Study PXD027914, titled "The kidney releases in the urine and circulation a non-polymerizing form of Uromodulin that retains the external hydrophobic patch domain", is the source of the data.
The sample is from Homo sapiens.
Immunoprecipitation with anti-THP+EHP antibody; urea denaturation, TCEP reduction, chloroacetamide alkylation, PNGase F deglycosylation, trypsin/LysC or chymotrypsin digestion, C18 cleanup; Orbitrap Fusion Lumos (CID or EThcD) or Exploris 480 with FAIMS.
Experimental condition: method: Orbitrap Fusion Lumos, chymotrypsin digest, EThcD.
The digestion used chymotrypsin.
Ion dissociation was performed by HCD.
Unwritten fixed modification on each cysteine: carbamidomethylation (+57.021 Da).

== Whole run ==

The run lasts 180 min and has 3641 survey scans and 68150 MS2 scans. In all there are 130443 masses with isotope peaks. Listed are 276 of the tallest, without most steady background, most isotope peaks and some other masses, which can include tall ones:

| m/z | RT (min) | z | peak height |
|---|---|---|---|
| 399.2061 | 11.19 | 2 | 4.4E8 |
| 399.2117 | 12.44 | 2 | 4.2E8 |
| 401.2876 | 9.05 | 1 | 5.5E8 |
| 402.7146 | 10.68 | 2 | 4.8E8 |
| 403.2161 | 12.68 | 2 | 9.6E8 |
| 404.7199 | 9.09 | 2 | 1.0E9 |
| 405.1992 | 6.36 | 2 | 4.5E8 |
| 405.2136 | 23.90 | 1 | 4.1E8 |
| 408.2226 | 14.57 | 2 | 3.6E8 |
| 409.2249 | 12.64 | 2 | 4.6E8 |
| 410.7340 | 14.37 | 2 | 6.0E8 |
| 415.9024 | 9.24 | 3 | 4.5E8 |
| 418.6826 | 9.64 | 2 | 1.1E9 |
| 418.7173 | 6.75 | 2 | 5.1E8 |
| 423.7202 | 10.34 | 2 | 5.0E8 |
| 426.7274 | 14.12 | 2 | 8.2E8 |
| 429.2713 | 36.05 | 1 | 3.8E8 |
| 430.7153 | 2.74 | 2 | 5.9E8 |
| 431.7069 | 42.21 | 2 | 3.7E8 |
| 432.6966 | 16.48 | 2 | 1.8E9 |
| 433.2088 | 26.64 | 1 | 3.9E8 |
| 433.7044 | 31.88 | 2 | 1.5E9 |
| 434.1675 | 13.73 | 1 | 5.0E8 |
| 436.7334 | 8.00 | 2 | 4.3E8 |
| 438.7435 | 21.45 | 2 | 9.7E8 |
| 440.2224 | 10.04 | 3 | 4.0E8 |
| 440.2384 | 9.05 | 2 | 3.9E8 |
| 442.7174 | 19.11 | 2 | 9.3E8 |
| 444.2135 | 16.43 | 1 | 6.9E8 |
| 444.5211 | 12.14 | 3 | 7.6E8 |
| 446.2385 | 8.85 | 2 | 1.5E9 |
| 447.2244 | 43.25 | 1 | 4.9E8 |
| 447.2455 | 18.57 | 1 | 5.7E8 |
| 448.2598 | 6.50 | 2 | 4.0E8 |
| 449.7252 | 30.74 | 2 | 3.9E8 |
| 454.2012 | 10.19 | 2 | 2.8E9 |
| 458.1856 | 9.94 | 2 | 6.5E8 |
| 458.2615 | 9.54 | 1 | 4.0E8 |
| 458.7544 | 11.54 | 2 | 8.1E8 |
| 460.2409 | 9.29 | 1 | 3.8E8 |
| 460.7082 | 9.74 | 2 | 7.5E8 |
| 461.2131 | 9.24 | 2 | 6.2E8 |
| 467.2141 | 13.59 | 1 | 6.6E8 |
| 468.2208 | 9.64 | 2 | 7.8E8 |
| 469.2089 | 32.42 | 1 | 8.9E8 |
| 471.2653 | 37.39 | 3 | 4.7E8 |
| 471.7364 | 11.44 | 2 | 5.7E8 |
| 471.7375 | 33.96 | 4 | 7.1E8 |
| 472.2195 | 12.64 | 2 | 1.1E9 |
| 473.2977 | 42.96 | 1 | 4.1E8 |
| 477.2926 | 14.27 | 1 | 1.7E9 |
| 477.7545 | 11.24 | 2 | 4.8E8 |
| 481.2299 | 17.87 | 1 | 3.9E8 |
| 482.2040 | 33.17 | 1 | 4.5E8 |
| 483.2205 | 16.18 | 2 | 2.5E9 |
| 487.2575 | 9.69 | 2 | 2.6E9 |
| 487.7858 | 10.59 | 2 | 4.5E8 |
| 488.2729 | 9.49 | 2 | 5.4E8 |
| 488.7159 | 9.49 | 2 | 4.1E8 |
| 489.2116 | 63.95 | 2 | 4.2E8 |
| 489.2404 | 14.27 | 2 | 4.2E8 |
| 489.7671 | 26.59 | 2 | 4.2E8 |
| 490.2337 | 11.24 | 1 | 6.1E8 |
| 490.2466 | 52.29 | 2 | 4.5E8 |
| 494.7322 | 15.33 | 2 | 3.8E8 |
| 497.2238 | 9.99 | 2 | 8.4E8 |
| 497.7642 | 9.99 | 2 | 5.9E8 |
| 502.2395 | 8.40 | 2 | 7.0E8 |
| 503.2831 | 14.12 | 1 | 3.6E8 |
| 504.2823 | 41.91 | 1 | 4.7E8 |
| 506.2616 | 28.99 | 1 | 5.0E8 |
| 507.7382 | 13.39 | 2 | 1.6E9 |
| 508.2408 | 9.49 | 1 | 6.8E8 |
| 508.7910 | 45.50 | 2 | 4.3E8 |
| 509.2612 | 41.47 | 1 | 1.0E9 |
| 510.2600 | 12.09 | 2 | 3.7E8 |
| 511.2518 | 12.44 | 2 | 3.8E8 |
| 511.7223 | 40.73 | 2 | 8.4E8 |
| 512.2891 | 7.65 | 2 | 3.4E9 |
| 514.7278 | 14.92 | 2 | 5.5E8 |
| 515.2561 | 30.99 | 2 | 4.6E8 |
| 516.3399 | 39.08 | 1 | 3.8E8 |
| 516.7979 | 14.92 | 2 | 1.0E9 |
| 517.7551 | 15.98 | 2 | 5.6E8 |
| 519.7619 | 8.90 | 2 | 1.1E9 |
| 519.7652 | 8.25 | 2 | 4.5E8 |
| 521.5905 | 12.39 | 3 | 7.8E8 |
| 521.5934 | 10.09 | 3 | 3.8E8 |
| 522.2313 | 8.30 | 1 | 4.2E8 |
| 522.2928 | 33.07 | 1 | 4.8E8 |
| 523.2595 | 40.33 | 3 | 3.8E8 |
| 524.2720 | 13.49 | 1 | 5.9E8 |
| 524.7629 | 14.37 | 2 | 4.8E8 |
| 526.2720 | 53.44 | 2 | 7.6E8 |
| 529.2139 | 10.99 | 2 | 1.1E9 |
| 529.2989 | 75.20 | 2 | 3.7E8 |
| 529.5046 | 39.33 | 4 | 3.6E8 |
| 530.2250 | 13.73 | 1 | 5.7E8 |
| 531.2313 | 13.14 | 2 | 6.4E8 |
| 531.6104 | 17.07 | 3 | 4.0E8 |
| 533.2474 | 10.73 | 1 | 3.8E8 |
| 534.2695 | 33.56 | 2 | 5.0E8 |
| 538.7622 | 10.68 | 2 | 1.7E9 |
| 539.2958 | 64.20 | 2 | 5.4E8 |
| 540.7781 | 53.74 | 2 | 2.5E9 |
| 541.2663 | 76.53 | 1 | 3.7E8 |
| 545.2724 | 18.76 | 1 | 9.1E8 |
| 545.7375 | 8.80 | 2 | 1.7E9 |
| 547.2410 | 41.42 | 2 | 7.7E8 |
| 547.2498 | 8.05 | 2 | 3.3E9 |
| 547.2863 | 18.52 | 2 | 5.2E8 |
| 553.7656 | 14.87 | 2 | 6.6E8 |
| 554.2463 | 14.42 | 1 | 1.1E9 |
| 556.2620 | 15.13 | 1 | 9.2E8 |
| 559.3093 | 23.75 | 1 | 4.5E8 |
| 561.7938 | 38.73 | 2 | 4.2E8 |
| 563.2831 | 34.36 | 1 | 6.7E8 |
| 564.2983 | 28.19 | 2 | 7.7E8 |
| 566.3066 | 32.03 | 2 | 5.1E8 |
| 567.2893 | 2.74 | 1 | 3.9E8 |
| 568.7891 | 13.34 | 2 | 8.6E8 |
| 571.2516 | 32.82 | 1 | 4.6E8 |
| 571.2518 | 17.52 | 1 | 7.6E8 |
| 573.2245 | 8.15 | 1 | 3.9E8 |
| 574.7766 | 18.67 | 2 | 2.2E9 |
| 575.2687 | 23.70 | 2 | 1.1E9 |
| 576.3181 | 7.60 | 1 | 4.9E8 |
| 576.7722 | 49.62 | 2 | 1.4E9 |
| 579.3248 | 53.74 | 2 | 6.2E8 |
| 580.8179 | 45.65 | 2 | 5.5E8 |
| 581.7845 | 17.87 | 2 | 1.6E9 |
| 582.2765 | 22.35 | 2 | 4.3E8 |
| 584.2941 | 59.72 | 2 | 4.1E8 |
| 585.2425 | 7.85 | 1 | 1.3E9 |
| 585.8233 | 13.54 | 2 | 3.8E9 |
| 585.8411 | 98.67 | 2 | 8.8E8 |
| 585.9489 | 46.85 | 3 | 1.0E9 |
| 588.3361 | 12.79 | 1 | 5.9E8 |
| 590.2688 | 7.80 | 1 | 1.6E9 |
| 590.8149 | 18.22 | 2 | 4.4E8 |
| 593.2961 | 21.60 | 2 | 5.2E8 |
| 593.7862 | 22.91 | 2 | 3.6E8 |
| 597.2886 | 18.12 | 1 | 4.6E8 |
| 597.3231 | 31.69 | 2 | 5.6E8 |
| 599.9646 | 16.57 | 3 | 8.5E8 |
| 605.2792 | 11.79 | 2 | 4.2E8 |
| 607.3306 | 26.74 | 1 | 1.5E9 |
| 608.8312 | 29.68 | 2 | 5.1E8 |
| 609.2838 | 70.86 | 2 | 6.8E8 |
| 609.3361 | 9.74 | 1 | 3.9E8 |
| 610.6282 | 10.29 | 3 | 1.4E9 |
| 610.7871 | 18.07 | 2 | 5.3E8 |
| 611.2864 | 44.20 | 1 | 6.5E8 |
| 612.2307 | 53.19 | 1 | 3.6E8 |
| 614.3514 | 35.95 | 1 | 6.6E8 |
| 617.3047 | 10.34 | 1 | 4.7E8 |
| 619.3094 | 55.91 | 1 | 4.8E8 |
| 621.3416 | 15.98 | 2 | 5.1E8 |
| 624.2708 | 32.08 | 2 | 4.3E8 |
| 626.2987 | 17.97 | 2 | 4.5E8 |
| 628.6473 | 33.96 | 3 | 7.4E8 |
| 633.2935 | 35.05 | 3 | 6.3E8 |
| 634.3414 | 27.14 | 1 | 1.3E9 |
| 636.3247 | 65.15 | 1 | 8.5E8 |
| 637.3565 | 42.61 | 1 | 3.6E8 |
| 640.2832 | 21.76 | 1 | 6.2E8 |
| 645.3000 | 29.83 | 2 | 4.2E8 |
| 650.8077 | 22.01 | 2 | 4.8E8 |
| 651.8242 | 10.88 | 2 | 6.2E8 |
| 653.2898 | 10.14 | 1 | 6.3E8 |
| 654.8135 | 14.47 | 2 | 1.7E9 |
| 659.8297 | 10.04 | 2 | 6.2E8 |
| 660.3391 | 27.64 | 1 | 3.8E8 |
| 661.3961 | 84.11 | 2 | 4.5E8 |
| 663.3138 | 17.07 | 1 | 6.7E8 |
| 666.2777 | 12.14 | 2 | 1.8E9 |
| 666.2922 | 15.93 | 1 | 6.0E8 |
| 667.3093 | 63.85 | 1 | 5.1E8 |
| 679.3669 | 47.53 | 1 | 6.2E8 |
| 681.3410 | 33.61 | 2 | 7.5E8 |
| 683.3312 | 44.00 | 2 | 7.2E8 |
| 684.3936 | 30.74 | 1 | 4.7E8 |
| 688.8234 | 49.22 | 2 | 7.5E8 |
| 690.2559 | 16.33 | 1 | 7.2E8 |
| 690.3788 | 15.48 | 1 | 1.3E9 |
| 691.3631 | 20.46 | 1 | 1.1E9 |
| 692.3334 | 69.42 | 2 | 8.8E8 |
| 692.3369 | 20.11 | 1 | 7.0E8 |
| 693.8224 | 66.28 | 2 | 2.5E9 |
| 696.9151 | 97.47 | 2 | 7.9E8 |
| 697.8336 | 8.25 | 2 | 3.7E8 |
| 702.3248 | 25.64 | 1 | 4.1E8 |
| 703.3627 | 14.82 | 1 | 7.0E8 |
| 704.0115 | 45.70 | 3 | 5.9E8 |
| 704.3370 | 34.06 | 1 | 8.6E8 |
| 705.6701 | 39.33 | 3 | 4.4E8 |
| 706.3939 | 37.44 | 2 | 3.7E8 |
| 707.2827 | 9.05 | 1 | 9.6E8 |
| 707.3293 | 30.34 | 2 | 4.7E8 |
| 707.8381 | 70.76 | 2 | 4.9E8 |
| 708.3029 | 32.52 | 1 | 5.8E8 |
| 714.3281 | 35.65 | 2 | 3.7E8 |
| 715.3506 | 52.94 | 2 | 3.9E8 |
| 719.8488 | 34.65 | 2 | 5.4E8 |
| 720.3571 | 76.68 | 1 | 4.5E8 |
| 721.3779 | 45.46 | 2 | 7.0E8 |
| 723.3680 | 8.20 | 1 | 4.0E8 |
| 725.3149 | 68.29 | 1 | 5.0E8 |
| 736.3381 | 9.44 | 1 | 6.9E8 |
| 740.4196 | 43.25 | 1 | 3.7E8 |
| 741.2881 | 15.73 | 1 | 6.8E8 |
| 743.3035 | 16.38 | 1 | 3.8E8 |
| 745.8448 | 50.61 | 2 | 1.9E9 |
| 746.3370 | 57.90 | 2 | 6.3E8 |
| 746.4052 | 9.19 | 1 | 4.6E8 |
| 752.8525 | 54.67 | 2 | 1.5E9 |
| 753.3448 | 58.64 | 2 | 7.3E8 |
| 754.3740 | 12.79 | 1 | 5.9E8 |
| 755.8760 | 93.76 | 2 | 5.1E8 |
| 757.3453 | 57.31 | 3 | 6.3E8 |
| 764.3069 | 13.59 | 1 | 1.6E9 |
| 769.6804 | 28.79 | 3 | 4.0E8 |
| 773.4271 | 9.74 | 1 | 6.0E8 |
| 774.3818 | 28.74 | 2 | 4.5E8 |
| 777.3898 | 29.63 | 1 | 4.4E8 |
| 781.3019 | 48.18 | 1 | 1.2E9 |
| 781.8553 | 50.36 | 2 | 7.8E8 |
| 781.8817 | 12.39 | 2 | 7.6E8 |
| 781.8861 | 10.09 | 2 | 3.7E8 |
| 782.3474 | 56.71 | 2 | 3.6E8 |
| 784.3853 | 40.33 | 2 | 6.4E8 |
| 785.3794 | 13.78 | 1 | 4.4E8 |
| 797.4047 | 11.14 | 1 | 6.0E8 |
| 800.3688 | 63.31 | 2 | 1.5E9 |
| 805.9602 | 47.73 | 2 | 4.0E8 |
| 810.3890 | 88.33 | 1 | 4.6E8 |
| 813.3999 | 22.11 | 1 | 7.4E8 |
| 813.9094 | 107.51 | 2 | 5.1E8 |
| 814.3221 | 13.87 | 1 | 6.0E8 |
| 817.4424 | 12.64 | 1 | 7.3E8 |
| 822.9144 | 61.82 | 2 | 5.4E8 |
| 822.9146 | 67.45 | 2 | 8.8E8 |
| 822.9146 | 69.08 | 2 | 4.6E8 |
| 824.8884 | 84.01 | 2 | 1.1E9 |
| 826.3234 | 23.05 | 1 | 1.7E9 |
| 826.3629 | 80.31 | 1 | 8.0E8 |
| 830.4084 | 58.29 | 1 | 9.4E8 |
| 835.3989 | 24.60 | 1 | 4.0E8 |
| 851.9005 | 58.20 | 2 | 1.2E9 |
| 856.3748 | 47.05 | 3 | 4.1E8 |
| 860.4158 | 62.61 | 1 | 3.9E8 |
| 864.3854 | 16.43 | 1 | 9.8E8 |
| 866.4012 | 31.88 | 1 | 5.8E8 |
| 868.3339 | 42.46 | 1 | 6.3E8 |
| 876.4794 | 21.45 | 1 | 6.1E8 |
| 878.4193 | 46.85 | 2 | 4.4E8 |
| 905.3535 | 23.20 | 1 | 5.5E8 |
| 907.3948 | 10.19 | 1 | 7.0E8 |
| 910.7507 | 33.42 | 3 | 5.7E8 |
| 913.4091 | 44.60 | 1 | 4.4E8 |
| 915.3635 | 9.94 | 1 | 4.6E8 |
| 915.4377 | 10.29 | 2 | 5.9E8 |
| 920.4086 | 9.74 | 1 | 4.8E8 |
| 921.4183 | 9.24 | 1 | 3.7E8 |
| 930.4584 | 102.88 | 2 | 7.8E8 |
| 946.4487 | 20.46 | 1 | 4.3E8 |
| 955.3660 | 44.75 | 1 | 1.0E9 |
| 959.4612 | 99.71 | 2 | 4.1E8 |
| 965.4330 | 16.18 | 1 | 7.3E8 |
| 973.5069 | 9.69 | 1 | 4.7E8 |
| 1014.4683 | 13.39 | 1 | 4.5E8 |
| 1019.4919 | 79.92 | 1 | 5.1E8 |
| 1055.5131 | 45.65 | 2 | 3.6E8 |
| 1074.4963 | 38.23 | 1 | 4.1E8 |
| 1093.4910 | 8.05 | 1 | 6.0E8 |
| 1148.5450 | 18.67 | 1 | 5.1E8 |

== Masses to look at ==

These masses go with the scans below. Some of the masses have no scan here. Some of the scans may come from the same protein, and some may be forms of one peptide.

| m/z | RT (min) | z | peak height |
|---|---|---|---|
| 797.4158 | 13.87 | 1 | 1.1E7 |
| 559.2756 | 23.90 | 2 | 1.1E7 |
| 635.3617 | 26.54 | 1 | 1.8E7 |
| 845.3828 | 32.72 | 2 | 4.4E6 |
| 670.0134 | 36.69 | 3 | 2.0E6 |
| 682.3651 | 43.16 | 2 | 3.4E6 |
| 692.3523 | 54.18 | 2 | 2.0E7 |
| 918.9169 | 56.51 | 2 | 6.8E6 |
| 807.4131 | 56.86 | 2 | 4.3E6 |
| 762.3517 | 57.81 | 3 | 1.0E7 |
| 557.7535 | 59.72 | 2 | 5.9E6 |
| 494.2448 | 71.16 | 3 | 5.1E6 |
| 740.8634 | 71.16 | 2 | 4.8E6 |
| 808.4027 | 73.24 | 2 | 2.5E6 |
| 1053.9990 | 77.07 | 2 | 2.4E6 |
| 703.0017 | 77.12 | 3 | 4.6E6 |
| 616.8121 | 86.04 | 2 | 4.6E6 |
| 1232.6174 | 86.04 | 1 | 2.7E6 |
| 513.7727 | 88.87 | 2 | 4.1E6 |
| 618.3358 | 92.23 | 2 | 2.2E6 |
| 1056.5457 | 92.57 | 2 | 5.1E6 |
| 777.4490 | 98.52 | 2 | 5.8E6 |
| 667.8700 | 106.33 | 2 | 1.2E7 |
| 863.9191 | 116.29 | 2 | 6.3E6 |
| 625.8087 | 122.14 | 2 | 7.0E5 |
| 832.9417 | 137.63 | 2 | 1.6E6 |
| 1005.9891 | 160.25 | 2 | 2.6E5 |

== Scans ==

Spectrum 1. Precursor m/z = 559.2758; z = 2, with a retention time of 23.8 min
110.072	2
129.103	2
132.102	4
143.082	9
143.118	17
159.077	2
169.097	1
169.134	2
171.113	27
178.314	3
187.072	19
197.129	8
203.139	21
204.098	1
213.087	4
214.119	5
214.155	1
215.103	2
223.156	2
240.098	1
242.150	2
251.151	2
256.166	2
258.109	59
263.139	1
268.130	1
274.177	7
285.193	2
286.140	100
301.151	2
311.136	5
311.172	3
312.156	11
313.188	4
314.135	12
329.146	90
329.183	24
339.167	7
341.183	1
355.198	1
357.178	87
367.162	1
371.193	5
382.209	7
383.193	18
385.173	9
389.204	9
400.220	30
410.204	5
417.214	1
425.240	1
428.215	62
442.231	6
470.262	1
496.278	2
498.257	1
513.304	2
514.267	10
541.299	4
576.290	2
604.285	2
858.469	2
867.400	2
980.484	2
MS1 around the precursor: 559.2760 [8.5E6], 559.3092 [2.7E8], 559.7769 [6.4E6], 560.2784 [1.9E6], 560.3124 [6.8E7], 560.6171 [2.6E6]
Top candidate: HLESHPPGPF
Estimated confidence: 90%
Other contenders: none in contention
Protein: Cadherin-16 (CDH16, O75309)
Fragment annotation: 514.267 y5, 110.072 imm(H), 251.151 b2, 867.400 y8, 223.156 a2, 604.285 b5, 576.290 a5, 980.484 y9, 417.214 y4, 263.139 y2

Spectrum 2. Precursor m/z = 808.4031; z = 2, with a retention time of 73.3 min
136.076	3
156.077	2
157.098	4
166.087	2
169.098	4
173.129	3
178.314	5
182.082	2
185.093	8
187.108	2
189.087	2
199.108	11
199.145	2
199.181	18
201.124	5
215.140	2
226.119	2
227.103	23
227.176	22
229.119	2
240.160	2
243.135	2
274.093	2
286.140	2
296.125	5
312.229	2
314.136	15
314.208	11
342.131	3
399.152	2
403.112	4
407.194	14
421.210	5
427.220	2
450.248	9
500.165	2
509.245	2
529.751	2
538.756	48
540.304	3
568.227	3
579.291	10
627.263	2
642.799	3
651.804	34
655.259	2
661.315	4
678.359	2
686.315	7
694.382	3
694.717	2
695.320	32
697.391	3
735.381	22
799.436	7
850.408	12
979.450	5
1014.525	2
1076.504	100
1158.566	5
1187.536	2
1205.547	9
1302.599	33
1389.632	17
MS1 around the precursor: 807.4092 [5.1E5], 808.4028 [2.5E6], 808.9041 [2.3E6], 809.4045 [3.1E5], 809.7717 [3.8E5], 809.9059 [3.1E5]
Top candidate: LLSPEPEDGVEGRAF
Estimated confidence: 99%
Other contenders: none in contention
Protein: Cadherin-16 (CDH16, O75309)
Fragment annotation: 1076.504 y10, 538.756 y10++, 651.804 y12++, 1302.599 y12, 695.320 y13++, 227.103 PE internal, 227.176 b2, 735.381 y7, 199.181 a2, 1389.632 y13, 314.136 SPE internal, 850.408 y8, 314.208 b3, 199.108 PE-CO internal, 579.291 y5, 450.248 y4, 1205.547 y11, 185.093 SP internal, 686.315 y13-H2O++, 296.125 SPE-H2O internal, 201.124 LS internal, 979.450 y9, 157.098 GV internal, 342.131 PED internal, 540.304 b5, 642.799 y12-H2O++, 568.227 PEPED internal, 173.129 LS-CO internal, 166.087 y1, 427.220 LSPE internal, 229.119 VE internal, 678.359 y6, 1187.536 y11-H2O, 627.263 PEDGVE internal, 399.152 PEDG internal, 286.140 GVE internal, 529.751 y10-H2O++

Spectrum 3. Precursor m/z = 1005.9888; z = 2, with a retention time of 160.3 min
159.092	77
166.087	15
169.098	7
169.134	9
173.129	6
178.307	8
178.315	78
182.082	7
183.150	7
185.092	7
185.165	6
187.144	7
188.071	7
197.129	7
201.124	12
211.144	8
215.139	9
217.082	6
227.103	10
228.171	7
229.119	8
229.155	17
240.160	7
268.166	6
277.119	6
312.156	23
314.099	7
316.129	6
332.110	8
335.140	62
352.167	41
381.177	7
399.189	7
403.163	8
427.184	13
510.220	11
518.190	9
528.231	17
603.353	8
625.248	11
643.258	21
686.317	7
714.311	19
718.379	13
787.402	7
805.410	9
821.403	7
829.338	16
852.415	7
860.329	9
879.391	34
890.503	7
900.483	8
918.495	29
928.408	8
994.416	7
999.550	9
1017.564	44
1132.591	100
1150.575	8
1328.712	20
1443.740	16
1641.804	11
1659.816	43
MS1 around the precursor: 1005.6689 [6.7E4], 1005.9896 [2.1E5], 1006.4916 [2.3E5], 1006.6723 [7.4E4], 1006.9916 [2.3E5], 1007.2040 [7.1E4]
Top candidate: unidentified

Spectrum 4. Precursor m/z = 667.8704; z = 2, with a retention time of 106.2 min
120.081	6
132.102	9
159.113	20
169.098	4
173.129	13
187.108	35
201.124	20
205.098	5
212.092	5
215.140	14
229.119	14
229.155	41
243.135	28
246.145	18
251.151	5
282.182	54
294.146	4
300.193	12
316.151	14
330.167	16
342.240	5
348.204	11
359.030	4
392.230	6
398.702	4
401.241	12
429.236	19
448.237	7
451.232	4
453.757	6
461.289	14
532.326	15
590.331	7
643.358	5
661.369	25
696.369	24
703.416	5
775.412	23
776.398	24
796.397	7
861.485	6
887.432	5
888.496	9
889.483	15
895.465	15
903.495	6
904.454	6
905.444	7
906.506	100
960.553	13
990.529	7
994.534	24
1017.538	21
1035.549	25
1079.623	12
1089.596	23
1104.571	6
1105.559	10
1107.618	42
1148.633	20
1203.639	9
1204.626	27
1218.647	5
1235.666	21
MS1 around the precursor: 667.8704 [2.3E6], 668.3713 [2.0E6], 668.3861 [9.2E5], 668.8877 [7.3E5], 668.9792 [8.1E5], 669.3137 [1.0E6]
Top candidate: VSLEPIHLAENL
Estimated confidence: 99%
Other contenders: none in contention
Protein: Cadherin-16 (CDH16, O75309)
Fragment annotation: 906.506 y8, 282.182 b3-H2O, 187.108 b2, 243.135 LE internal, 661.369 PIHLAE internal, 1035.549 y9, 696.369 y6, 1089.596 b10, 1017.538 y9-H2O, 1235.666 y11, 159.113 a2, 1148.633 y10, 201.124 SL internal, 429.236 b4, 246.145 y2, 330.167 SLE internal, 532.326 PIHLA internal, 889.483 y8-NH3, 461.289 PIHL internal, 229.119 y2-NH3, 215.140 LE-CO internal, 960.553 b9, 173.129 SL-CO internal, 401.241 a4, 300.193 b3, 348.204 PIH internal, 1203.639 b11, 888.496 y8-H2O, 132.102 y1, 453.757 y8++, 1218.647 y11-NH3, 251.151 IH internal, 451.232 HLAE internal, 169.098 b2-H2O

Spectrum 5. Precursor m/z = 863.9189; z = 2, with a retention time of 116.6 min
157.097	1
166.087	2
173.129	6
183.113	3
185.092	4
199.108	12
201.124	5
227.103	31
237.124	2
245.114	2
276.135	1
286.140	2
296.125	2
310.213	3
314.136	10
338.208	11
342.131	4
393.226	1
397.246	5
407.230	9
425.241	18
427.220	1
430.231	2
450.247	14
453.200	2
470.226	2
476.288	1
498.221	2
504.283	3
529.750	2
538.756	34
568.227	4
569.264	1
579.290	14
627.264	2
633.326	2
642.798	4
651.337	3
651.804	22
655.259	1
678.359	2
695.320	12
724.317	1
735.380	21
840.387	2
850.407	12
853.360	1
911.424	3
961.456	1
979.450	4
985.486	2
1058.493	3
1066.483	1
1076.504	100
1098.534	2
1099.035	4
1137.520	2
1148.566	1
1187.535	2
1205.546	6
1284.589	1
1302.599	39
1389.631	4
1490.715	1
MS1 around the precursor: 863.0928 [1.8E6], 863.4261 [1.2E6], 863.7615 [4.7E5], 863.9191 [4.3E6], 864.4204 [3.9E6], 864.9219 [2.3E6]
Against scan 2, the neutral mass is about 111.03 Da heavier. The peaks in common include scan 2's y9, y10, y10++, y11, y12, y12++, y13 and y13++. Shifted by that mass: scan 2's b2 to 338.208 (b3 here), b3 to 425.241 (b4 here), b5 to 651.337 (b6 here).
Top candidate: (pyro)-QLLSPEPEDGVEGRAF
Estimated confidence: 99%
Other contenders: none in contention
Protein: Cadherin-16 (CDH16, O75309)
Fragment annotation: 1076.504 y10, 1302.599 y12, 538.756 y10++, 227.103 PE internal, 651.804 y12++, 735.380 y7, 425.241 b4, 579.290 y5, 450.247 y4, 850.407 y8, 695.320 y13++, 199.108 PE-CO internal, 338.208 b3, 314.136 SPE internal, 407.230 b4-H2O, 173.129 LS-CO internal, 1205.546 y11, 201.124 LS internal, 397.246 a4, 185.092 SP internal, 979.450 y9, 342.131 PED internal, 1389.631 y13, 642.798 y12-H2O++, 568.227 PEPED internal, 504.283 b5-H2O, 310.213 a3, 1058.493 y10-H2O, 651.337 b6, 183.113 LS-H2O internal, 633.326 b6-H2O, 627.264 PEDGVE internal, 166.087 y1, 529.750 y10-H2O++, 678.359 y6, 1187.535 y11-H2O, 498.221 PEDGV internal, 296.125 SPE-H2O internal, 286.140 GVE internal, 453.200 PEPE internal, 237.124 y2, 1284.589 y12-H2O, 427.220 LSPE internal, 1490.715 b14, 157.097 GV internal, 393.226 y3

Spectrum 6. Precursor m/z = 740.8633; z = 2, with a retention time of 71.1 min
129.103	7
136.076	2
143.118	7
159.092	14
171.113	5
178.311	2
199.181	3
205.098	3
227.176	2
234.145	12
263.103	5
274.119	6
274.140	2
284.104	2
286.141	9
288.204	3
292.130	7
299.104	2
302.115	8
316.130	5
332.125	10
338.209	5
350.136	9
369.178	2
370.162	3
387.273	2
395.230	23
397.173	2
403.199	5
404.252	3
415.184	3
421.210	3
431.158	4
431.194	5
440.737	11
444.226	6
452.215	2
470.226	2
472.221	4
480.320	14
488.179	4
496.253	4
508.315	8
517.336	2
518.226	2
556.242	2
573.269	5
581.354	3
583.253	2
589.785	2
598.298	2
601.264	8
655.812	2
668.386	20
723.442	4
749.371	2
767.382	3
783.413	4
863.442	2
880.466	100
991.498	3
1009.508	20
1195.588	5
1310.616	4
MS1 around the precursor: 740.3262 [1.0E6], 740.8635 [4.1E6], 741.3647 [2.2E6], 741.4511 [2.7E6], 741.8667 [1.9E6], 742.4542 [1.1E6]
Top candidate: GLDWEPDSGHVRL
Estimated confidence: 99%
Other contenders: none in contention
Protein: Cadherin-16 (CDH16, O75309)
Fragment annotation: 880.466 y8, 668.386 y6, 1009.508 y9, 159.092 imm(W), 440.737 y8++, 286.141 b3, 302.115 DW internal, 601.264 b5, 143.118 a2, 444.226 a4, 274.119 DW-CO internal, 171.113 b2, 1195.588 y10, 316.130 WE internal, 573.269 a5, 1310.616 y11, 472.221 b4, 496.253 y9-H2O++, 431.158 DWE internal, 783.413 y7, 991.498 y9-H2O, 288.204 y2, 581.354 y5, 863.442 y8-NH3, 583.253 b5-H2O, 655.812 y11++, 589.785 y10-NH3++, 387.273 y3, 598.298 y10++

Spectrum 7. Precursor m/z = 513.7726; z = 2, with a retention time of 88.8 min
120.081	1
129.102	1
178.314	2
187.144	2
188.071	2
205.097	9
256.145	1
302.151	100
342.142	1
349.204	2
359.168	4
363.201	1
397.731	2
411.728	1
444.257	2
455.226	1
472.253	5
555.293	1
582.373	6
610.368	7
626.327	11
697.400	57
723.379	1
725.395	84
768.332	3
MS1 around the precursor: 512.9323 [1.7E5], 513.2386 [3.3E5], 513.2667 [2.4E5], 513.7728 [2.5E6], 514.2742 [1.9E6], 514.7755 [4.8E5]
Top candidate: DSRIPGVPW
Estimated confidence: 95%
Other contenders: none in contention
Protein: Trefoil factor 3 (TFF3, Q07654)
Fragment annotation: 302.151 y2, 725.395 b7, 697.400 a7, 626.327 b6, 205.097 y1, 472.253 b4, 359.168 b3, 444.257 a4, 411.728 b8++, 342.142 b3-NH3, 363.201 b7++, 555.293 y5, 455.226 b4-NH3

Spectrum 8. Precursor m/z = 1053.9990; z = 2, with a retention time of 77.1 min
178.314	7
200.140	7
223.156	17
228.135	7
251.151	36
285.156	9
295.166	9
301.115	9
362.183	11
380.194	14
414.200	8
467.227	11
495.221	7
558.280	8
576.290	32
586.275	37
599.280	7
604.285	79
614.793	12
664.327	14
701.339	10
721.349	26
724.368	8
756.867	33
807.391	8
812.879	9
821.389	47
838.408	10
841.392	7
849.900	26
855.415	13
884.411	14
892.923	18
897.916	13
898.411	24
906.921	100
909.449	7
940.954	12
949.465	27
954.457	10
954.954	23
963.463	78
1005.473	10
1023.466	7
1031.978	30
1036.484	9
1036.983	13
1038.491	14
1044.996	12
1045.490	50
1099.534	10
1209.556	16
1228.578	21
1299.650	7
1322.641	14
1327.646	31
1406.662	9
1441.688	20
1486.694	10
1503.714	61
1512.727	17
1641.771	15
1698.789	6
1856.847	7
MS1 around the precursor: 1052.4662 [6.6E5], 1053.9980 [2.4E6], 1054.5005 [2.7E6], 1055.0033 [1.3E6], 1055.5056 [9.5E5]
Relative to scan 1, the neutral mass is about 989.45 Da heavier. Recurring here: scan 1's b2 and b5. Moved by the same mass: scan 1's y4 to 1406.662 (y13 here), y5 to 1503.714 (y14 here), y8 to 1856.847 (y17 here).
Top candidate: HLESHPPGPFEVNAEGNLY
Estimated confidence: 99%
Other contenders: none in contention
Protein: Cadherin-16 (CDH16, O75309)
Fragment annotation: 906.921 b17++, 604.285 b5, 963.463 b18++, 1503.714 y14, 1045.490 p-NH3++, 821.389 b15++, 586.275 b5-H2O, 251.151 b2, 756.867 b14++, 576.290 a5, 1327.646 b12, 721.349 b13++, 849.900 b16++, 898.411 b17-NH3++, 954.954 b18-NH3++, 1228.578 b11, 1441.688 b13, 1512.727 b14, 223.156 a2, 1641.771 b15, 664.327 b12++, 380.194 b3, 897.916 b17-H2O++, 855.415 b8, 614.793 b11++, 1044.996 p-H2O++, 362.183 b3-H2O, 467.227 b4, 701.339 b6, 1486.694 y14-NH3, 1099.534 b10, 954.457 b18-H2O++, 295.166 y2, 301.115 EGN internal, 812.879 b15-NH3++, 1406.662 y13, 285.156 VNA internal, 414.200 EVNA internal, 841.392 b16-NH3++, 228.135 NL internal, 1856.847 y17, 1299.650 a12, 200.140 NL-CO internal, 1698.789 b16

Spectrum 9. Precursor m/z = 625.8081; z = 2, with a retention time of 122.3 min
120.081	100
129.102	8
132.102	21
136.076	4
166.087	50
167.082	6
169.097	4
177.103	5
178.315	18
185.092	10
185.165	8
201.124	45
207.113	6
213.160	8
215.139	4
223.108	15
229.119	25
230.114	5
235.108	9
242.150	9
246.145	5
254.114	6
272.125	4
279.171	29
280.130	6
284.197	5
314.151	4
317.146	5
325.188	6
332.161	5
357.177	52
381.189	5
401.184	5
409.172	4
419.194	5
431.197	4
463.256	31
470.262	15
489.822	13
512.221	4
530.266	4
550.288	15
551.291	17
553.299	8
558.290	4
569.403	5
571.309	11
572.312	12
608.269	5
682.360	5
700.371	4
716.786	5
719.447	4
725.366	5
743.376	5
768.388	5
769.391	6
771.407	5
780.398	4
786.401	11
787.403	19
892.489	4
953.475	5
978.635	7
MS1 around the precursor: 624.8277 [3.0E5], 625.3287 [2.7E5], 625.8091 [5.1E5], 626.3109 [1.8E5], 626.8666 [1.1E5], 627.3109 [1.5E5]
Top candidate: VLAMDLAGAEGGF
Estimated confidence: 98%
Other contenders: none in contention
Protein: Cadherin-16 (CDH16, O75309)
Fragment annotation: 120.081 imm(F), 357.177 DLAG internal, 166.087 y1, 223.108 y2, 242.150 LAG internal, 185.165 a2, 213.160 b2, 280.130 y3, 771.407 b8, 953.475 b10-H2O, 284.197 b3, 608.269 y7, 409.172 y4, 530.266 b5, 431.197 LAMD internal

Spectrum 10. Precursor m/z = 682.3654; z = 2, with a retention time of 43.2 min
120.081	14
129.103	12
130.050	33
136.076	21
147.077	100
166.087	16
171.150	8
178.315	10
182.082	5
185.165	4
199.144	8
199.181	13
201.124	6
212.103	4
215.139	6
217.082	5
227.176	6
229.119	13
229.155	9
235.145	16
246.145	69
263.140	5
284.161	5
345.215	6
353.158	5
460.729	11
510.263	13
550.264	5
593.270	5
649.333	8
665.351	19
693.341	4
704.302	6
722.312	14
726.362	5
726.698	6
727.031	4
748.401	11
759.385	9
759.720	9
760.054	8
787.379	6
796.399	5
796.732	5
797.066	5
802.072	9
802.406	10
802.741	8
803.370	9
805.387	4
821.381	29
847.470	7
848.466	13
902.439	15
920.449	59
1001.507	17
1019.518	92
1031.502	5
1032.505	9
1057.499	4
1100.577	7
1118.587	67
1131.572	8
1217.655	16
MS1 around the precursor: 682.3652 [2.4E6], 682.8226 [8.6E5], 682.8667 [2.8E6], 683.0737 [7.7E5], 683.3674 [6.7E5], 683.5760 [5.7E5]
Top candidate: EAAPSHEVVVVVQ
Estimated confidence: 99%
Other contenders: none in contention
Protein: Cadherin-16 (CDH16, O75309)
Fragment annotation: 147.077 y1, 1019.518 b10, 246.145 y2, 1118.587 b11, 920.449 b9, 130.050 y1-NH3, 821.381 b8, 1001.507 b10-H2O, 1217.655 b12, 902.439 b9-H2O, 722.312 b7, 229.119 y2-NH3, 510.263 b10++, 460.729 b9++, 803.370 b8-H2O, 649.333 PSHEVV internal, 199.144 VV internal, 171.150 VV-CO internal, 1100.577 b11-H2O, 345.215 y3, 704.302 b7-H2O, 593.270 b6, 550.264 PSHEV internal

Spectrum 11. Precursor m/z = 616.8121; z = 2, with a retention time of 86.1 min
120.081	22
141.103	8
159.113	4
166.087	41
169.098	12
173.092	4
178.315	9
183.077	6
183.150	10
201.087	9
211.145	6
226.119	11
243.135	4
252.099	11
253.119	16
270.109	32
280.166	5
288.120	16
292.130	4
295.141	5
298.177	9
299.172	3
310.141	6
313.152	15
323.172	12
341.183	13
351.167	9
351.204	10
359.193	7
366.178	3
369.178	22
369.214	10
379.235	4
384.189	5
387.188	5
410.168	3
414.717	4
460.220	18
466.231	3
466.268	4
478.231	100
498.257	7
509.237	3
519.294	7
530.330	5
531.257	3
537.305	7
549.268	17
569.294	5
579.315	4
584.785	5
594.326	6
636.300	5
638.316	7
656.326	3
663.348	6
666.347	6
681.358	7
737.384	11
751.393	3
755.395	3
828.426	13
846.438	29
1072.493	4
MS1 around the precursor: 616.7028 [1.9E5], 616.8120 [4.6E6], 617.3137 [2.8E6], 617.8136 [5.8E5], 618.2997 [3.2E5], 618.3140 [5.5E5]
Top candidate: EASVPISAPAGSF
Estimated confidence: 99%
Other contenders: none in contention
Protein: Cadherin-16 (CDH16, O75309)
Fragment annotation: 478.231 y5, 166.087 y1, 270.109 b3-H2O, 846.438 y9, 369.178 b4-H2O, 120.081 imm(F), 460.220 y5-H2O, 549.268 y6, 288.120 b3, 253.119 y2, 313.152 PAGS internal, 828.426 y9-H2O, 169.098 AP internal, 226.119 PAG internal, 737.384 b8-H2O, 369.214 PISA internal, 183.150 PI-CO internal, 298.177 PIS internal, 201.087 b2, 141.103 AP-CO internal, 359.193 a4, 537.305 PISAPA internal, 211.145 PI internal, 183.077 b2-H2O, 310.141 y3, 666.347 b7-H2O, 636.300 y7, 387.188 b4, 280.166 PIS-H2O internal, 292.130 y3-H2O, 579.315 b6-H2O, 173.092 a2, 466.268 PISAP internal, 466.231 b5-H2O, 531.257 y6-H2O, 755.395 b8

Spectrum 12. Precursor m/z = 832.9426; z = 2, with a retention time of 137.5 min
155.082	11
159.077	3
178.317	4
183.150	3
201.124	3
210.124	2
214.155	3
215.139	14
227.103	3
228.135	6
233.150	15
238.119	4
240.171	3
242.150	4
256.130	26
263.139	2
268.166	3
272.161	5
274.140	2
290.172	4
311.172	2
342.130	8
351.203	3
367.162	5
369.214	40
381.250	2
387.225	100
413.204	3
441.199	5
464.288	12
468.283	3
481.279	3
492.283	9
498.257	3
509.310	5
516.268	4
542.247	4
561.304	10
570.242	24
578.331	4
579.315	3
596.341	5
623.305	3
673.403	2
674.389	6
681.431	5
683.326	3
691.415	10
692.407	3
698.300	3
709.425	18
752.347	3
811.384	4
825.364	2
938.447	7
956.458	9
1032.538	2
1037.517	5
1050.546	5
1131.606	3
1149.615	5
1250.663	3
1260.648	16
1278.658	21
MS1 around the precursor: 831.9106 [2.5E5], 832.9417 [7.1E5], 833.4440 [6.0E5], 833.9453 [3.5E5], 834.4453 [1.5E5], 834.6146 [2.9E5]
Top candidate: QIGPISLPEDVEPGTL
Estimated confidence: 99%
Other contenders: none in contention
Protein: Cadherin-16 (CDH16, O75309)
Fragment annotation: 387.225 y4, 369.214 y4-H2O, 256.130 PGT internal, 570.242 PEDVE internal, 1278.658 b12, 709.425 b7, 1260.648 b12-H2O, 233.150 y2, 215.139 y2-H2O, 155.082 GP internal, 691.415 b7-H2O, 492.283 b5-NH3, 956.458 y9, 342.130 PED internal, 938.447 y9-H2O, 509.310 b5, 441.199 PEDV internal, 1149.615 b11, 596.341 b6, 1050.546 b10, 272.161 y3-H2O, 681.431 a7, 578.331 b6-H2O, 516.268 y5, 290.172 y3, 238.119 PGT-H2O internal, 242.150 b2, 159.077 GT internal, 1131.606 b11-H2O, 214.155 a2, 579.315 b6-NH3, 201.124 IS internal, 498.257 y5-H2O, 1250.663 a12, 268.166 IGP internal, 227.103 PE internal, 1032.538 b10-H2O, 381.250 IGPI internal

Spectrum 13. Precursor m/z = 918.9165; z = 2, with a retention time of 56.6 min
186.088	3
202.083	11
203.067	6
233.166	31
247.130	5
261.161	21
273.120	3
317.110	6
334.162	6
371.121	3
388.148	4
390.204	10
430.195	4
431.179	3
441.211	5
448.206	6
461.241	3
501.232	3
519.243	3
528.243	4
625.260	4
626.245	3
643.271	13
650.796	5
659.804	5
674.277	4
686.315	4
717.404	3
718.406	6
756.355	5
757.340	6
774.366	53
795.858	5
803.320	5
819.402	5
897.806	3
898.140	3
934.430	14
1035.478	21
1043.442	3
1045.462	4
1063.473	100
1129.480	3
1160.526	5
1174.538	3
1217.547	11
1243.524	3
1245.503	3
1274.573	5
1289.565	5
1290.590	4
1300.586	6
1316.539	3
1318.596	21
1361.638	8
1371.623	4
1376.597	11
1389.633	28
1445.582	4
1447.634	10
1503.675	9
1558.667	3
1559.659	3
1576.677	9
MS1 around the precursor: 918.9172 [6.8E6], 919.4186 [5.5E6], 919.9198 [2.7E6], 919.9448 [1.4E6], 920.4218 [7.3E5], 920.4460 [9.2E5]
Top candidate: FLEASDRDEPGTANSDL
Estimated confidence: 99%
Other contenders: none in contention
Protein: Cadherin-16 (CDH16, O75309)
Fragment annotation: 1063.473 b9, 774.366 y8, 233.166 a2, 1389.633 b13, 1318.596 b12, 1035.478 a9, 261.161 b2, 934.430 b8, 1217.547 b11, 1376.597 y13, 202.083 NS internal, 1447.634 y14, 390.204 b3, 1503.675 b14, 1576.677 y15, 1361.638 a13, 203.067 SD internal, 448.206 y4, 757.340 y8-NH3, 1300.586 b12-H2O, 317.110 NSD internal, 334.162 y3, 1160.526 b10, 247.130 y2, 659.804 b12++, 756.355 y8-H2O, 795.858 b15++, 650.796 b12-H2O++, 441.211 PGTAN internal, 819.402 b7, 1289.565 y12, 388.148 ANSD internal, 430.195 y4-H2O, 1045.462 b9-H2O, 686.315 b13-H2O++, 528.243 PGTANS internal, 1371.623 b13-H2O, 1559.659 y15-NH3, 461.241 b4, 519.243 y5, 186.088 AN internal, 1174.538 y11, 431.179 y4-NH3, 1558.667 y15-H2O, 501.232 y5-H2O, 273.120 ANS internal

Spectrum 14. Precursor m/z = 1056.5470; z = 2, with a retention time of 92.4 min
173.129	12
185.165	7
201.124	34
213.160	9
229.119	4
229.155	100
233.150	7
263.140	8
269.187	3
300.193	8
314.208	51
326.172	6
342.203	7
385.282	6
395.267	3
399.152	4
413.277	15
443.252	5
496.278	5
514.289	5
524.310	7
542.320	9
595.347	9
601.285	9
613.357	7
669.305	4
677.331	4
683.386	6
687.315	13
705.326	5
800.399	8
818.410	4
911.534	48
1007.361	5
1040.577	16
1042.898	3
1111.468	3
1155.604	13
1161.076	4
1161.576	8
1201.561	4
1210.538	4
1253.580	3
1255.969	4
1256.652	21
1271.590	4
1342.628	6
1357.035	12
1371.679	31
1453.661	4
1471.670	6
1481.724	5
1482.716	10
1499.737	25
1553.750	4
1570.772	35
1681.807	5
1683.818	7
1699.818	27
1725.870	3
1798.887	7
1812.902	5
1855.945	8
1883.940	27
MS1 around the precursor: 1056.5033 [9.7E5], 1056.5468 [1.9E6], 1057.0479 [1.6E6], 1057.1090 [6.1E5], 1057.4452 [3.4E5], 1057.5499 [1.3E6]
Top candidate: TVLVEAQDTDEPRLSASAPL
Estimated confidence: 99%
Other contenders: none in contention
Protein: Cadherin-16 (CDH16, O75309)
Fragment annotation: 229.155 y2, 314.208 b3, 911.534 y9, 1570.772 y15, 201.124 b2, 1371.679 y13, 1699.818 y16, 1883.940 b18, 1499.737 y14, 1256.652 y12, 1040.577 y10, 413.277 b4, 1155.604 y11, 173.129 a2, 1482.716 y14-NH3, 213.160 VL internal, 542.320 b5, 595.347 b6-H2O, 1855.945 a18, 300.193 y3, 1798.887 y17, 524.310 b5-H2O, 185.165 VL-CO internal, 342.203 LVE internal, 613.357 b6, 385.282 a4, 1812.902 b17, 1681.807 y16-H2O, 1481.724 y14-H2O, 229.119 VE internal, 1553.750 y15-NH3, 1201.561 b11, 1725.870 b16, 395.267 b4-H2O

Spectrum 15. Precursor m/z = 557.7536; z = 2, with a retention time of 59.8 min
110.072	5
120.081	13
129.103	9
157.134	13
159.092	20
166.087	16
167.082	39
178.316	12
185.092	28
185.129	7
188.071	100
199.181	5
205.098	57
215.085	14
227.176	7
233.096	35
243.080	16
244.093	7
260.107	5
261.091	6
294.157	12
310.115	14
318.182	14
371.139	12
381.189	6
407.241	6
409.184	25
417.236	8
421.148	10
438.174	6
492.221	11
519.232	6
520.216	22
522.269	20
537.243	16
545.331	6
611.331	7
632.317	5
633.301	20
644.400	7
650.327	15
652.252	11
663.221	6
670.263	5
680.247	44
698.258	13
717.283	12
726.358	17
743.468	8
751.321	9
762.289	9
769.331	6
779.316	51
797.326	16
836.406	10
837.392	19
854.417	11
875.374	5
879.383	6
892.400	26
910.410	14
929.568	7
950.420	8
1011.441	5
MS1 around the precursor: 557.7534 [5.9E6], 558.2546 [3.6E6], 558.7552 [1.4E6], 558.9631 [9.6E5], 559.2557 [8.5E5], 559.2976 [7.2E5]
Top candidate: EMQDGHVLW
Estimated confidence: 95%
Other contenders: none in contention
Protein: Cadherin-16 (CDH16, O75309)
Fragment annotation: 205.098 y1, 779.316 b7-H2O, 680.247 b6-H2O, 233.096 a2, 892.400 b8-H2O, 409.184 DGHV internal, 159.092 imm(W), 837.392 y7-NH3, 726.358 y6, 797.326 b7, 243.080 b2-H2O, 310.115 DGH internal, 318.182 y2, 910.410 b8, 698.258 b6, 371.139 b3-H2O, 294.157 GHV internal, 854.417 y7, 836.406 y7-H2O, 244.093 QD internal, 611.331 y5, 261.091 b2, 769.331 a7, 438.174 QDGH internal, 407.241 GHVL internal, 110.072 imm(H), 260.107 MQ internal, 670.263 a6

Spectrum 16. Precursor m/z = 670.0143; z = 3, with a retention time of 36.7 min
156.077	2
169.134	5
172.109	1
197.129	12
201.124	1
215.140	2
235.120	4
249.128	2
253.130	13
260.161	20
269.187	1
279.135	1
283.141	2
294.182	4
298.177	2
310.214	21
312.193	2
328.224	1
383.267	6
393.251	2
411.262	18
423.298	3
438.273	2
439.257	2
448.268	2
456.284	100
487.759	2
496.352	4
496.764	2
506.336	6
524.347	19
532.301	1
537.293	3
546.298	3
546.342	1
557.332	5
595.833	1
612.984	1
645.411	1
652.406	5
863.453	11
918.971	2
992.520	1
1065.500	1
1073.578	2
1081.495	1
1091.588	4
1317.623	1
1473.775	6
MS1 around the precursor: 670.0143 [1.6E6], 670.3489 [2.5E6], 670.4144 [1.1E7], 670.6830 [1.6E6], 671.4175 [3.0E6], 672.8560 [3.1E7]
Top candidate: GPQPVLVHVKDENDQVPH
Estimated confidence: 90%
Other contenders: none in contention
Protein: Cadherin-16 (CDH16, O75309)
Fragment annotation: 253.130 y2, 863.453 y15++, 235.120 y2-H2O, 918.971 y16-NH3++, 156.077 y1, 283.141 b3, 1081.495 y9, 1317.623 y11

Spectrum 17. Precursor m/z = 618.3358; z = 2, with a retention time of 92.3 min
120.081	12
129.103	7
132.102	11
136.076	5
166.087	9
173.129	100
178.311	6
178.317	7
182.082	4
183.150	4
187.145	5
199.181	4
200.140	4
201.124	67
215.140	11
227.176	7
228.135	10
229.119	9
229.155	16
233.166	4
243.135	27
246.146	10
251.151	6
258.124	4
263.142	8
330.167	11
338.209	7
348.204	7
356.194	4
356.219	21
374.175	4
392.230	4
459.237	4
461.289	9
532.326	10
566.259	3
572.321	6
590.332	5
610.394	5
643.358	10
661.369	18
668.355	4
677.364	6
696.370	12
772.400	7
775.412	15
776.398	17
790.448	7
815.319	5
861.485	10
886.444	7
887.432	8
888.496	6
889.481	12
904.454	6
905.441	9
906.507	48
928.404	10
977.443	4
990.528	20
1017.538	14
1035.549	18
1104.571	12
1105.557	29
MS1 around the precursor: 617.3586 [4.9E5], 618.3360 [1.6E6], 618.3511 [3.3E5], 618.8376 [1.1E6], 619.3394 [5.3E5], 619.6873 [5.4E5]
Compared with scan 4, the neutral mass is about 99.07 Da lighter. The peaks in common include that scan's y1, y2, y6, y8 and y9. Shifted by that mass: that scan's b3 to 201.124 (b2 here), b4 to 330.167 (b3 here), b9 to 861.485 (b8 here), b10 to 990.528 (b9 here), b11 to 1104.571 (b10 here).
Top candidate: SLEPIHLAENL
Estimated confidence: 99%
Other contenders: none in contention
Protein: Cadherin-16 (CDH16, O75309)
Fragment annotation: 173.129 a2, 201.124 b2, 906.507 y8, 243.135 LE internal, 990.528 b9, 661.369 PIHLAE internal, 1035.549 y9, 1017.538 y9-H2O, 1104.571 b10, 696.370 y6, 889.481 y8-NH3, 215.140 LE-CO internal, 330.167 b3, 132.102 y1, 861.485 b8, 532.326 PIHLA internal, 228.135 y2-H2O, 246.146 y2, 461.289 PIHL internal, 229.119 y2-NH3, 790.448 b7, 348.204 PIH internal, 888.496 y8-H2O, 677.364 b6, 251.151 IH internal

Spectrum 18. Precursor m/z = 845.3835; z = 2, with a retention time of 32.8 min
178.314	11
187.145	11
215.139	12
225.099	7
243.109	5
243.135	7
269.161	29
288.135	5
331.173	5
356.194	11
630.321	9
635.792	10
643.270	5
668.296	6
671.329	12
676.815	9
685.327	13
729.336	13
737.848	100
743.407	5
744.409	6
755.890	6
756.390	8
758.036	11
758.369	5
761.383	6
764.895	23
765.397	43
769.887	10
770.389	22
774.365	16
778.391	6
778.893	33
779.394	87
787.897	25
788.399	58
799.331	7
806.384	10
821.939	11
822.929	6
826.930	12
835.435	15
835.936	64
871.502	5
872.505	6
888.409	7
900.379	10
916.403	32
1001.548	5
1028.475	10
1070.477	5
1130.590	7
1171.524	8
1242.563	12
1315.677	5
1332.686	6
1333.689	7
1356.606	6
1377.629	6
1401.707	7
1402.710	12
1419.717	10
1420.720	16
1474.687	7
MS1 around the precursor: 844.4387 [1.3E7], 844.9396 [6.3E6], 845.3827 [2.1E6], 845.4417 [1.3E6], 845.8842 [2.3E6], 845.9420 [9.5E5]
Relative to scan 13, this peptide measures about 147.07 Da lighter. Shared peaks include that scan's y8. Moved by the same mass: that scan's b3 to 243.135 (b2 here), b9 to 916.403 (b8 here), b11 to 1070.477 (b10 here), b12 to 1171.524 (b11 here), b13 to 1242.563 (b12 here).
Top candidate: LEASDRDEPGTANSDL
Estimated confidence: 90%
Other contenders: none in contention
Protein: Cadherin-16 (CDH16, O75309)
Fragment annotation: 916.403 b8, 774.365 y8, 1242.563 b12, 215.139 a2, 1171.524 b11, 243.135 b2, 888.409 a8, 1356.606 b13, 1070.477 b10

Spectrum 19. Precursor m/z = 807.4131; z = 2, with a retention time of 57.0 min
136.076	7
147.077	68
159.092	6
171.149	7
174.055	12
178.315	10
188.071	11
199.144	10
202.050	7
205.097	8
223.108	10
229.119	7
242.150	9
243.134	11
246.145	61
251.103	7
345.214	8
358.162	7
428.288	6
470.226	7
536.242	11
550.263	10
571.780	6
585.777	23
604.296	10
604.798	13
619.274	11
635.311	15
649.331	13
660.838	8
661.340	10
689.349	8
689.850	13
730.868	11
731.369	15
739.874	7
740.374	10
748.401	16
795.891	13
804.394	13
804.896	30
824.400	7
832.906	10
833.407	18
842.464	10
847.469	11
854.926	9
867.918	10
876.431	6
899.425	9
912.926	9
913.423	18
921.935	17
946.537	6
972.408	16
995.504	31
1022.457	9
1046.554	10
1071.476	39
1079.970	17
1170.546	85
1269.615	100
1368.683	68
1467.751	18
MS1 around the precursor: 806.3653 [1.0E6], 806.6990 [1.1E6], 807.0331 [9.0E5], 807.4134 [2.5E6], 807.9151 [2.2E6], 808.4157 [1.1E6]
Relative to scan 10, this peptide measures about 250.10 Da heavier. Shared peaks include that scan's y1, y2 and y3. Shifted by that mass, divided by the ion's charge: that scan's b7 to 972.408 (b9 here), b8 to 1071.476 (b10 here), b9 to 1170.546 (b11 here), b9++ to 585.777 (b11++ here), b10 to 1269.615 (b12 here).
Top candidate: SYEAAPSHEVVVVVQ
Estimated confidence: 99%
Other contenders: none in contention
Protein: Cadherin-16 (CDH16, O75309)
Fragment annotation: 1269.615 b12, 1170.546 b11, 1368.683 b13, 147.077 y1, 246.145 y2, 1071.476 b10, 585.777 b11++, 1467.751 b14, 972.408 b9, 635.311 b12++, 649.331 PSHEVV internal, 619.274 b6, 536.242 b10++, 223.108 a2, 199.144 VV internal, 550.263 PSHEV internal, 345.214 y3, 251.103 b2, 171.149 VV-CO internal, 136.076 imm(Y), 229.119 y2-NH3

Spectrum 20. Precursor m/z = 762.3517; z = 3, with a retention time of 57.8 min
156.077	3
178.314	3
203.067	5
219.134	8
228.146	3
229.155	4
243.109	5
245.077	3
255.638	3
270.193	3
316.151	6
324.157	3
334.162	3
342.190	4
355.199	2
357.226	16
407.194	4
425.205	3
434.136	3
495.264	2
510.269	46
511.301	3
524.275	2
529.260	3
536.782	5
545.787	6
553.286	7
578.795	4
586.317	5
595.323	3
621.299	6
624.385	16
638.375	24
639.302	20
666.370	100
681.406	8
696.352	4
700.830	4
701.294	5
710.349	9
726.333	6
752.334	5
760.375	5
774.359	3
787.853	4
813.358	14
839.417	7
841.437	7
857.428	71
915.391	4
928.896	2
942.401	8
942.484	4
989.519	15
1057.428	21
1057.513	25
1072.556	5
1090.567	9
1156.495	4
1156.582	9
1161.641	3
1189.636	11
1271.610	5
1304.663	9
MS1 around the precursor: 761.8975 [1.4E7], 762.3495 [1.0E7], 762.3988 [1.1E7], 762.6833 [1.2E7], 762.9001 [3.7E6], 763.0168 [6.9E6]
Top candidate: no reliable match
Seems to contain ions of: ARNPNLPPETVDSL, charge 2, m/z 761.90; its peaks: 219.134 y2, 228.146 b2, 334.162 y3, 342.190 b3, 553.286 b5, 666.370 b6, 760.375 y7, 857.428 y8, 989.519 b9, 1090.567 b10, 1189.636 b11, 1304.663 b12

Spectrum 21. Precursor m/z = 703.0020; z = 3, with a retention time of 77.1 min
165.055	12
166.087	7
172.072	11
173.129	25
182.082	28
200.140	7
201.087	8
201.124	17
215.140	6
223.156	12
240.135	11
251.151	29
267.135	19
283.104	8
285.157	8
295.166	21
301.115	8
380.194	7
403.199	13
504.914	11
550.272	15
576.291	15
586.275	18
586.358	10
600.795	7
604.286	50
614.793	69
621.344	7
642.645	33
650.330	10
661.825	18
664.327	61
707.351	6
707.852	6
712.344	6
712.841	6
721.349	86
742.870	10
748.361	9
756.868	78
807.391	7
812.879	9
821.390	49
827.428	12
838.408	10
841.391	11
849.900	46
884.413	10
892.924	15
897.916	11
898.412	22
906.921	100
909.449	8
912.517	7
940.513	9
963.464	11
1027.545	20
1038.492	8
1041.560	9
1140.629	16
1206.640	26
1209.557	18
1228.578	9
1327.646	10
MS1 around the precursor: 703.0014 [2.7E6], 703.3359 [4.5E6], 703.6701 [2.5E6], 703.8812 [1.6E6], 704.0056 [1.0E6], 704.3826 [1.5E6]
Same neutral mass as scan 8, at another charge and at about the same time. Recurring here: scan 8's b12++, b13++, b14++, b15++, b16++, b17++, b18++ and y2.
Top candidate: HLESHPPGPFEVNAEGNLY
Estimated confidence: 99%
Other contenders: none in contention
Protein: Cadherin-16 (CDH16, O75309)
Fragment annotation: 906.921 b17++, 721.349 b13++, 756.868 b14++, 614.793 b11++, 664.327 b12++, 604.286 b5, 821.390 b15++, 849.900 b16++, 251.151 b2, 182.082 y1, 898.412 b17-NH3++, 295.166 y2, 586.275 b5-H2O, 576.291 a5, 550.272 b10++, 223.156 a2, 897.916 b17-H2O++, 841.391 b16-NH3++, 963.464 b18++, 172.072 GN internal, 1327.646 b12, 748.361 b14-NH3++, 812.879 b15-NH3++, 1228.578 b11, 201.087 AE internal, 301.115 EGN internal, 283.104 EGN-H2O internal, 285.157 VNA internal, 380.194 b3, 712.841 b13-NH3++, 712.344 b13-H2O++

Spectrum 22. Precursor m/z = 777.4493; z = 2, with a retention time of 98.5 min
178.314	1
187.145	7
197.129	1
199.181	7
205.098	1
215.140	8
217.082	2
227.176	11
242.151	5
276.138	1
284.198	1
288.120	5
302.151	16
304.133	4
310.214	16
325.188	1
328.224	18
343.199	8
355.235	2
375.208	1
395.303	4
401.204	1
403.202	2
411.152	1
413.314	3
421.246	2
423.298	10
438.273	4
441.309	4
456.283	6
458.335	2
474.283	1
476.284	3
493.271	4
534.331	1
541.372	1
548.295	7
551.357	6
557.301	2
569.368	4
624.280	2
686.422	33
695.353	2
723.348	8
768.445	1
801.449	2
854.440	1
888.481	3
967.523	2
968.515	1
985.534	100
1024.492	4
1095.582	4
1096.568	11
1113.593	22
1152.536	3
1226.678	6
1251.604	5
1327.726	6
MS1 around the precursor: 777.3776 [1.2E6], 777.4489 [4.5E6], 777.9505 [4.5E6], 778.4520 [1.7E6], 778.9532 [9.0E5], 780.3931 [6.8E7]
Top candidate: LLTIQPSDPISRTL
Estimated confidence: 99%
Other contenders: none in contention
Protein: Cadherin-16 (CDH16, O75309)
Fragment annotation: 985.534 y9, 686.422 y6, 1113.593 y10, 328.224 b3, 310.214 b3-H2O, 1096.568 y10-NH3, 227.176 b2, 423.298 b4-H2O, 343.199 TIQ internal, 215.140 y2-H2O, 548.295 y10-H2O++, 199.181 a2, 1327.726 y12, 1226.678 y11, 456.283 LTIQ internal, 551.357 b5-H2O, 242.151 IQ internal, 569.368 b5, 1095.582 y10-H2O, 493.271 y9++, 441.309 b4, 413.314 a4, 476.284 y4, 888.481 y8, 801.449 y7, 967.523 y9-H2O, 557.301 y10++, 325.188 TIQ-H2O internal, 768.445 p-H2O++, 541.372 a5, 968.515 y9-NH3

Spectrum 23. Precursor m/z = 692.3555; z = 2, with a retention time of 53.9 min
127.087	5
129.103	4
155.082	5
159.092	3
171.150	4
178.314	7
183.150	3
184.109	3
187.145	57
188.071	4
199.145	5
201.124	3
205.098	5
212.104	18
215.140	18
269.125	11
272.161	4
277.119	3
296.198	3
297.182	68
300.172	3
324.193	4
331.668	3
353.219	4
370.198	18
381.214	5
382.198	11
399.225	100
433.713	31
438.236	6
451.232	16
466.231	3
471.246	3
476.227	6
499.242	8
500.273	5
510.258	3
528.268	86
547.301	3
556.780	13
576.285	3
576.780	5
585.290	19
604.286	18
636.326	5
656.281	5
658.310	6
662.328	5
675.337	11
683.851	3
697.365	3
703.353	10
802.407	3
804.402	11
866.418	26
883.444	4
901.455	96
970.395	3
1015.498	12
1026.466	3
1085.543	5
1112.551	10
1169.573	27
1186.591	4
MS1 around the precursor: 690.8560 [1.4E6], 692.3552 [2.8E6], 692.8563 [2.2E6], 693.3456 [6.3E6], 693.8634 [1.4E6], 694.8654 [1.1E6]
Top candidate: TLGPNPTVQRDW
Estimated confidence: 99%
Other contenders: none in contention
Protein: Cadherin-16 (CDH16, O75309)
Fragment annotation: 901.455 y7, 187.145 a2, 1169.573 y10, 585.290 y10++, 604.286 y4, 212.104 PN internal, 215.140 b2, 451.232 y7++, 556.780 y9++, 1015.498 y8, 269.125 GPN internal, 804.402 y6, 1112.551 y9, 703.353 y5, 499.242 y8-H2O++, 476.227 y3, 155.082 GP internal, 576.780 y10-NH3++, 127.087 GP-CO internal, 205.098 y1, 883.444 y7-H2O, 272.161 b3, 159.092 imm(W), 466.231 b5-NH3, 697.365 PTVQRD internal, 576.285 y10-H2O++, 184.109 PN-CO internal, 201.124 TV internal

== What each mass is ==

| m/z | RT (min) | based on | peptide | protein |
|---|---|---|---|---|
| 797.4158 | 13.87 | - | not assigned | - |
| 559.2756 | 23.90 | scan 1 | HLESHPPGPF | CDH16 |
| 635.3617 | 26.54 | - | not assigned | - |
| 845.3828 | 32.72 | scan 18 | LEASDRDEPGTANSDL | CDH16 |
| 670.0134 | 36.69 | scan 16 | GPQPVLVHVKDENDQVPH | CDH16 |
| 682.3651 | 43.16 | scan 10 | EAAPSHEVVVVVQ | CDH16 |
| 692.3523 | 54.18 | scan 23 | TLGPNPTVQRDW | CDH16 |
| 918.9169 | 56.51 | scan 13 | FLEASDRDEPGTANSDL | CDH16 |
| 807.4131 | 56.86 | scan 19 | SYEAAPSHEVVVVVQ | CDH16 |
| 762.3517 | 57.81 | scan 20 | not assigned | - |
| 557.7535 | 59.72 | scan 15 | EMQDGHVLW | CDH16 |
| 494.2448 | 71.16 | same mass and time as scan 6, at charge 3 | GLDWEPDSGHVRL | CDH16 |
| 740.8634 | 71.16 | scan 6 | GLDWEPDSGHVRL | CDH16 |
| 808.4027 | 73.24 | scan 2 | LLSPEPEDGVEGRAF | CDH16 |
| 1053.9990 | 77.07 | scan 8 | HLESHPPGPFEVNAEGNLY | CDH16 |
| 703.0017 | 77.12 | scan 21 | HLESHPPGPFEVNAEGNLY | CDH16 |
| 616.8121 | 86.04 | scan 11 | EASVPISAPAGSF | CDH16 |
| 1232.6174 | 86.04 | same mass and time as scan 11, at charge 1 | EASVPISAPAGSF | CDH16 |
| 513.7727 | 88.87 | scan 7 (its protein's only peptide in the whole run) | DSRIPGVPW | TFF3 (rests on one peptide) |
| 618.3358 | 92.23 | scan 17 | SLEPIHLAENL | CDH16 |
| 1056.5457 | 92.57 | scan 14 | TVLVEAQDTDEPRLSASAPL | CDH16 |
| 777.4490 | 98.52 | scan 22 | LLTIQPSDPISRTL | CDH16 |
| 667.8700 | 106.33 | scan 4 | VSLEPIHLAENL | CDH16 |
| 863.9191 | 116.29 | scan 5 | (pyro)-QLLSPEPEDGVEGRAF | CDH16 |
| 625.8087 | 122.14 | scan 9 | VLAMDLAGAEGGF | CDH16 |
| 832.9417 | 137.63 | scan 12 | QIGPISLPEDVEPGTL | CDH16 |
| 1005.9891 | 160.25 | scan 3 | not assigned | - |

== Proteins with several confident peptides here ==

- Scans 1, 2, 4, 5, 6, 8, 9, 10, 11, 12, 13, 14, 15, 16, 17, 18, 19, 21, 22 and 23: 19 peptides of Cadherin-16 (CDH16, O75309). These scans cover residues 99-125, 147-163, 239-250, 271-289, 376-391, 417-429, 453-468, 500-512, 519-533, 570-596, 633-652 and 705-716 of its 829 residues.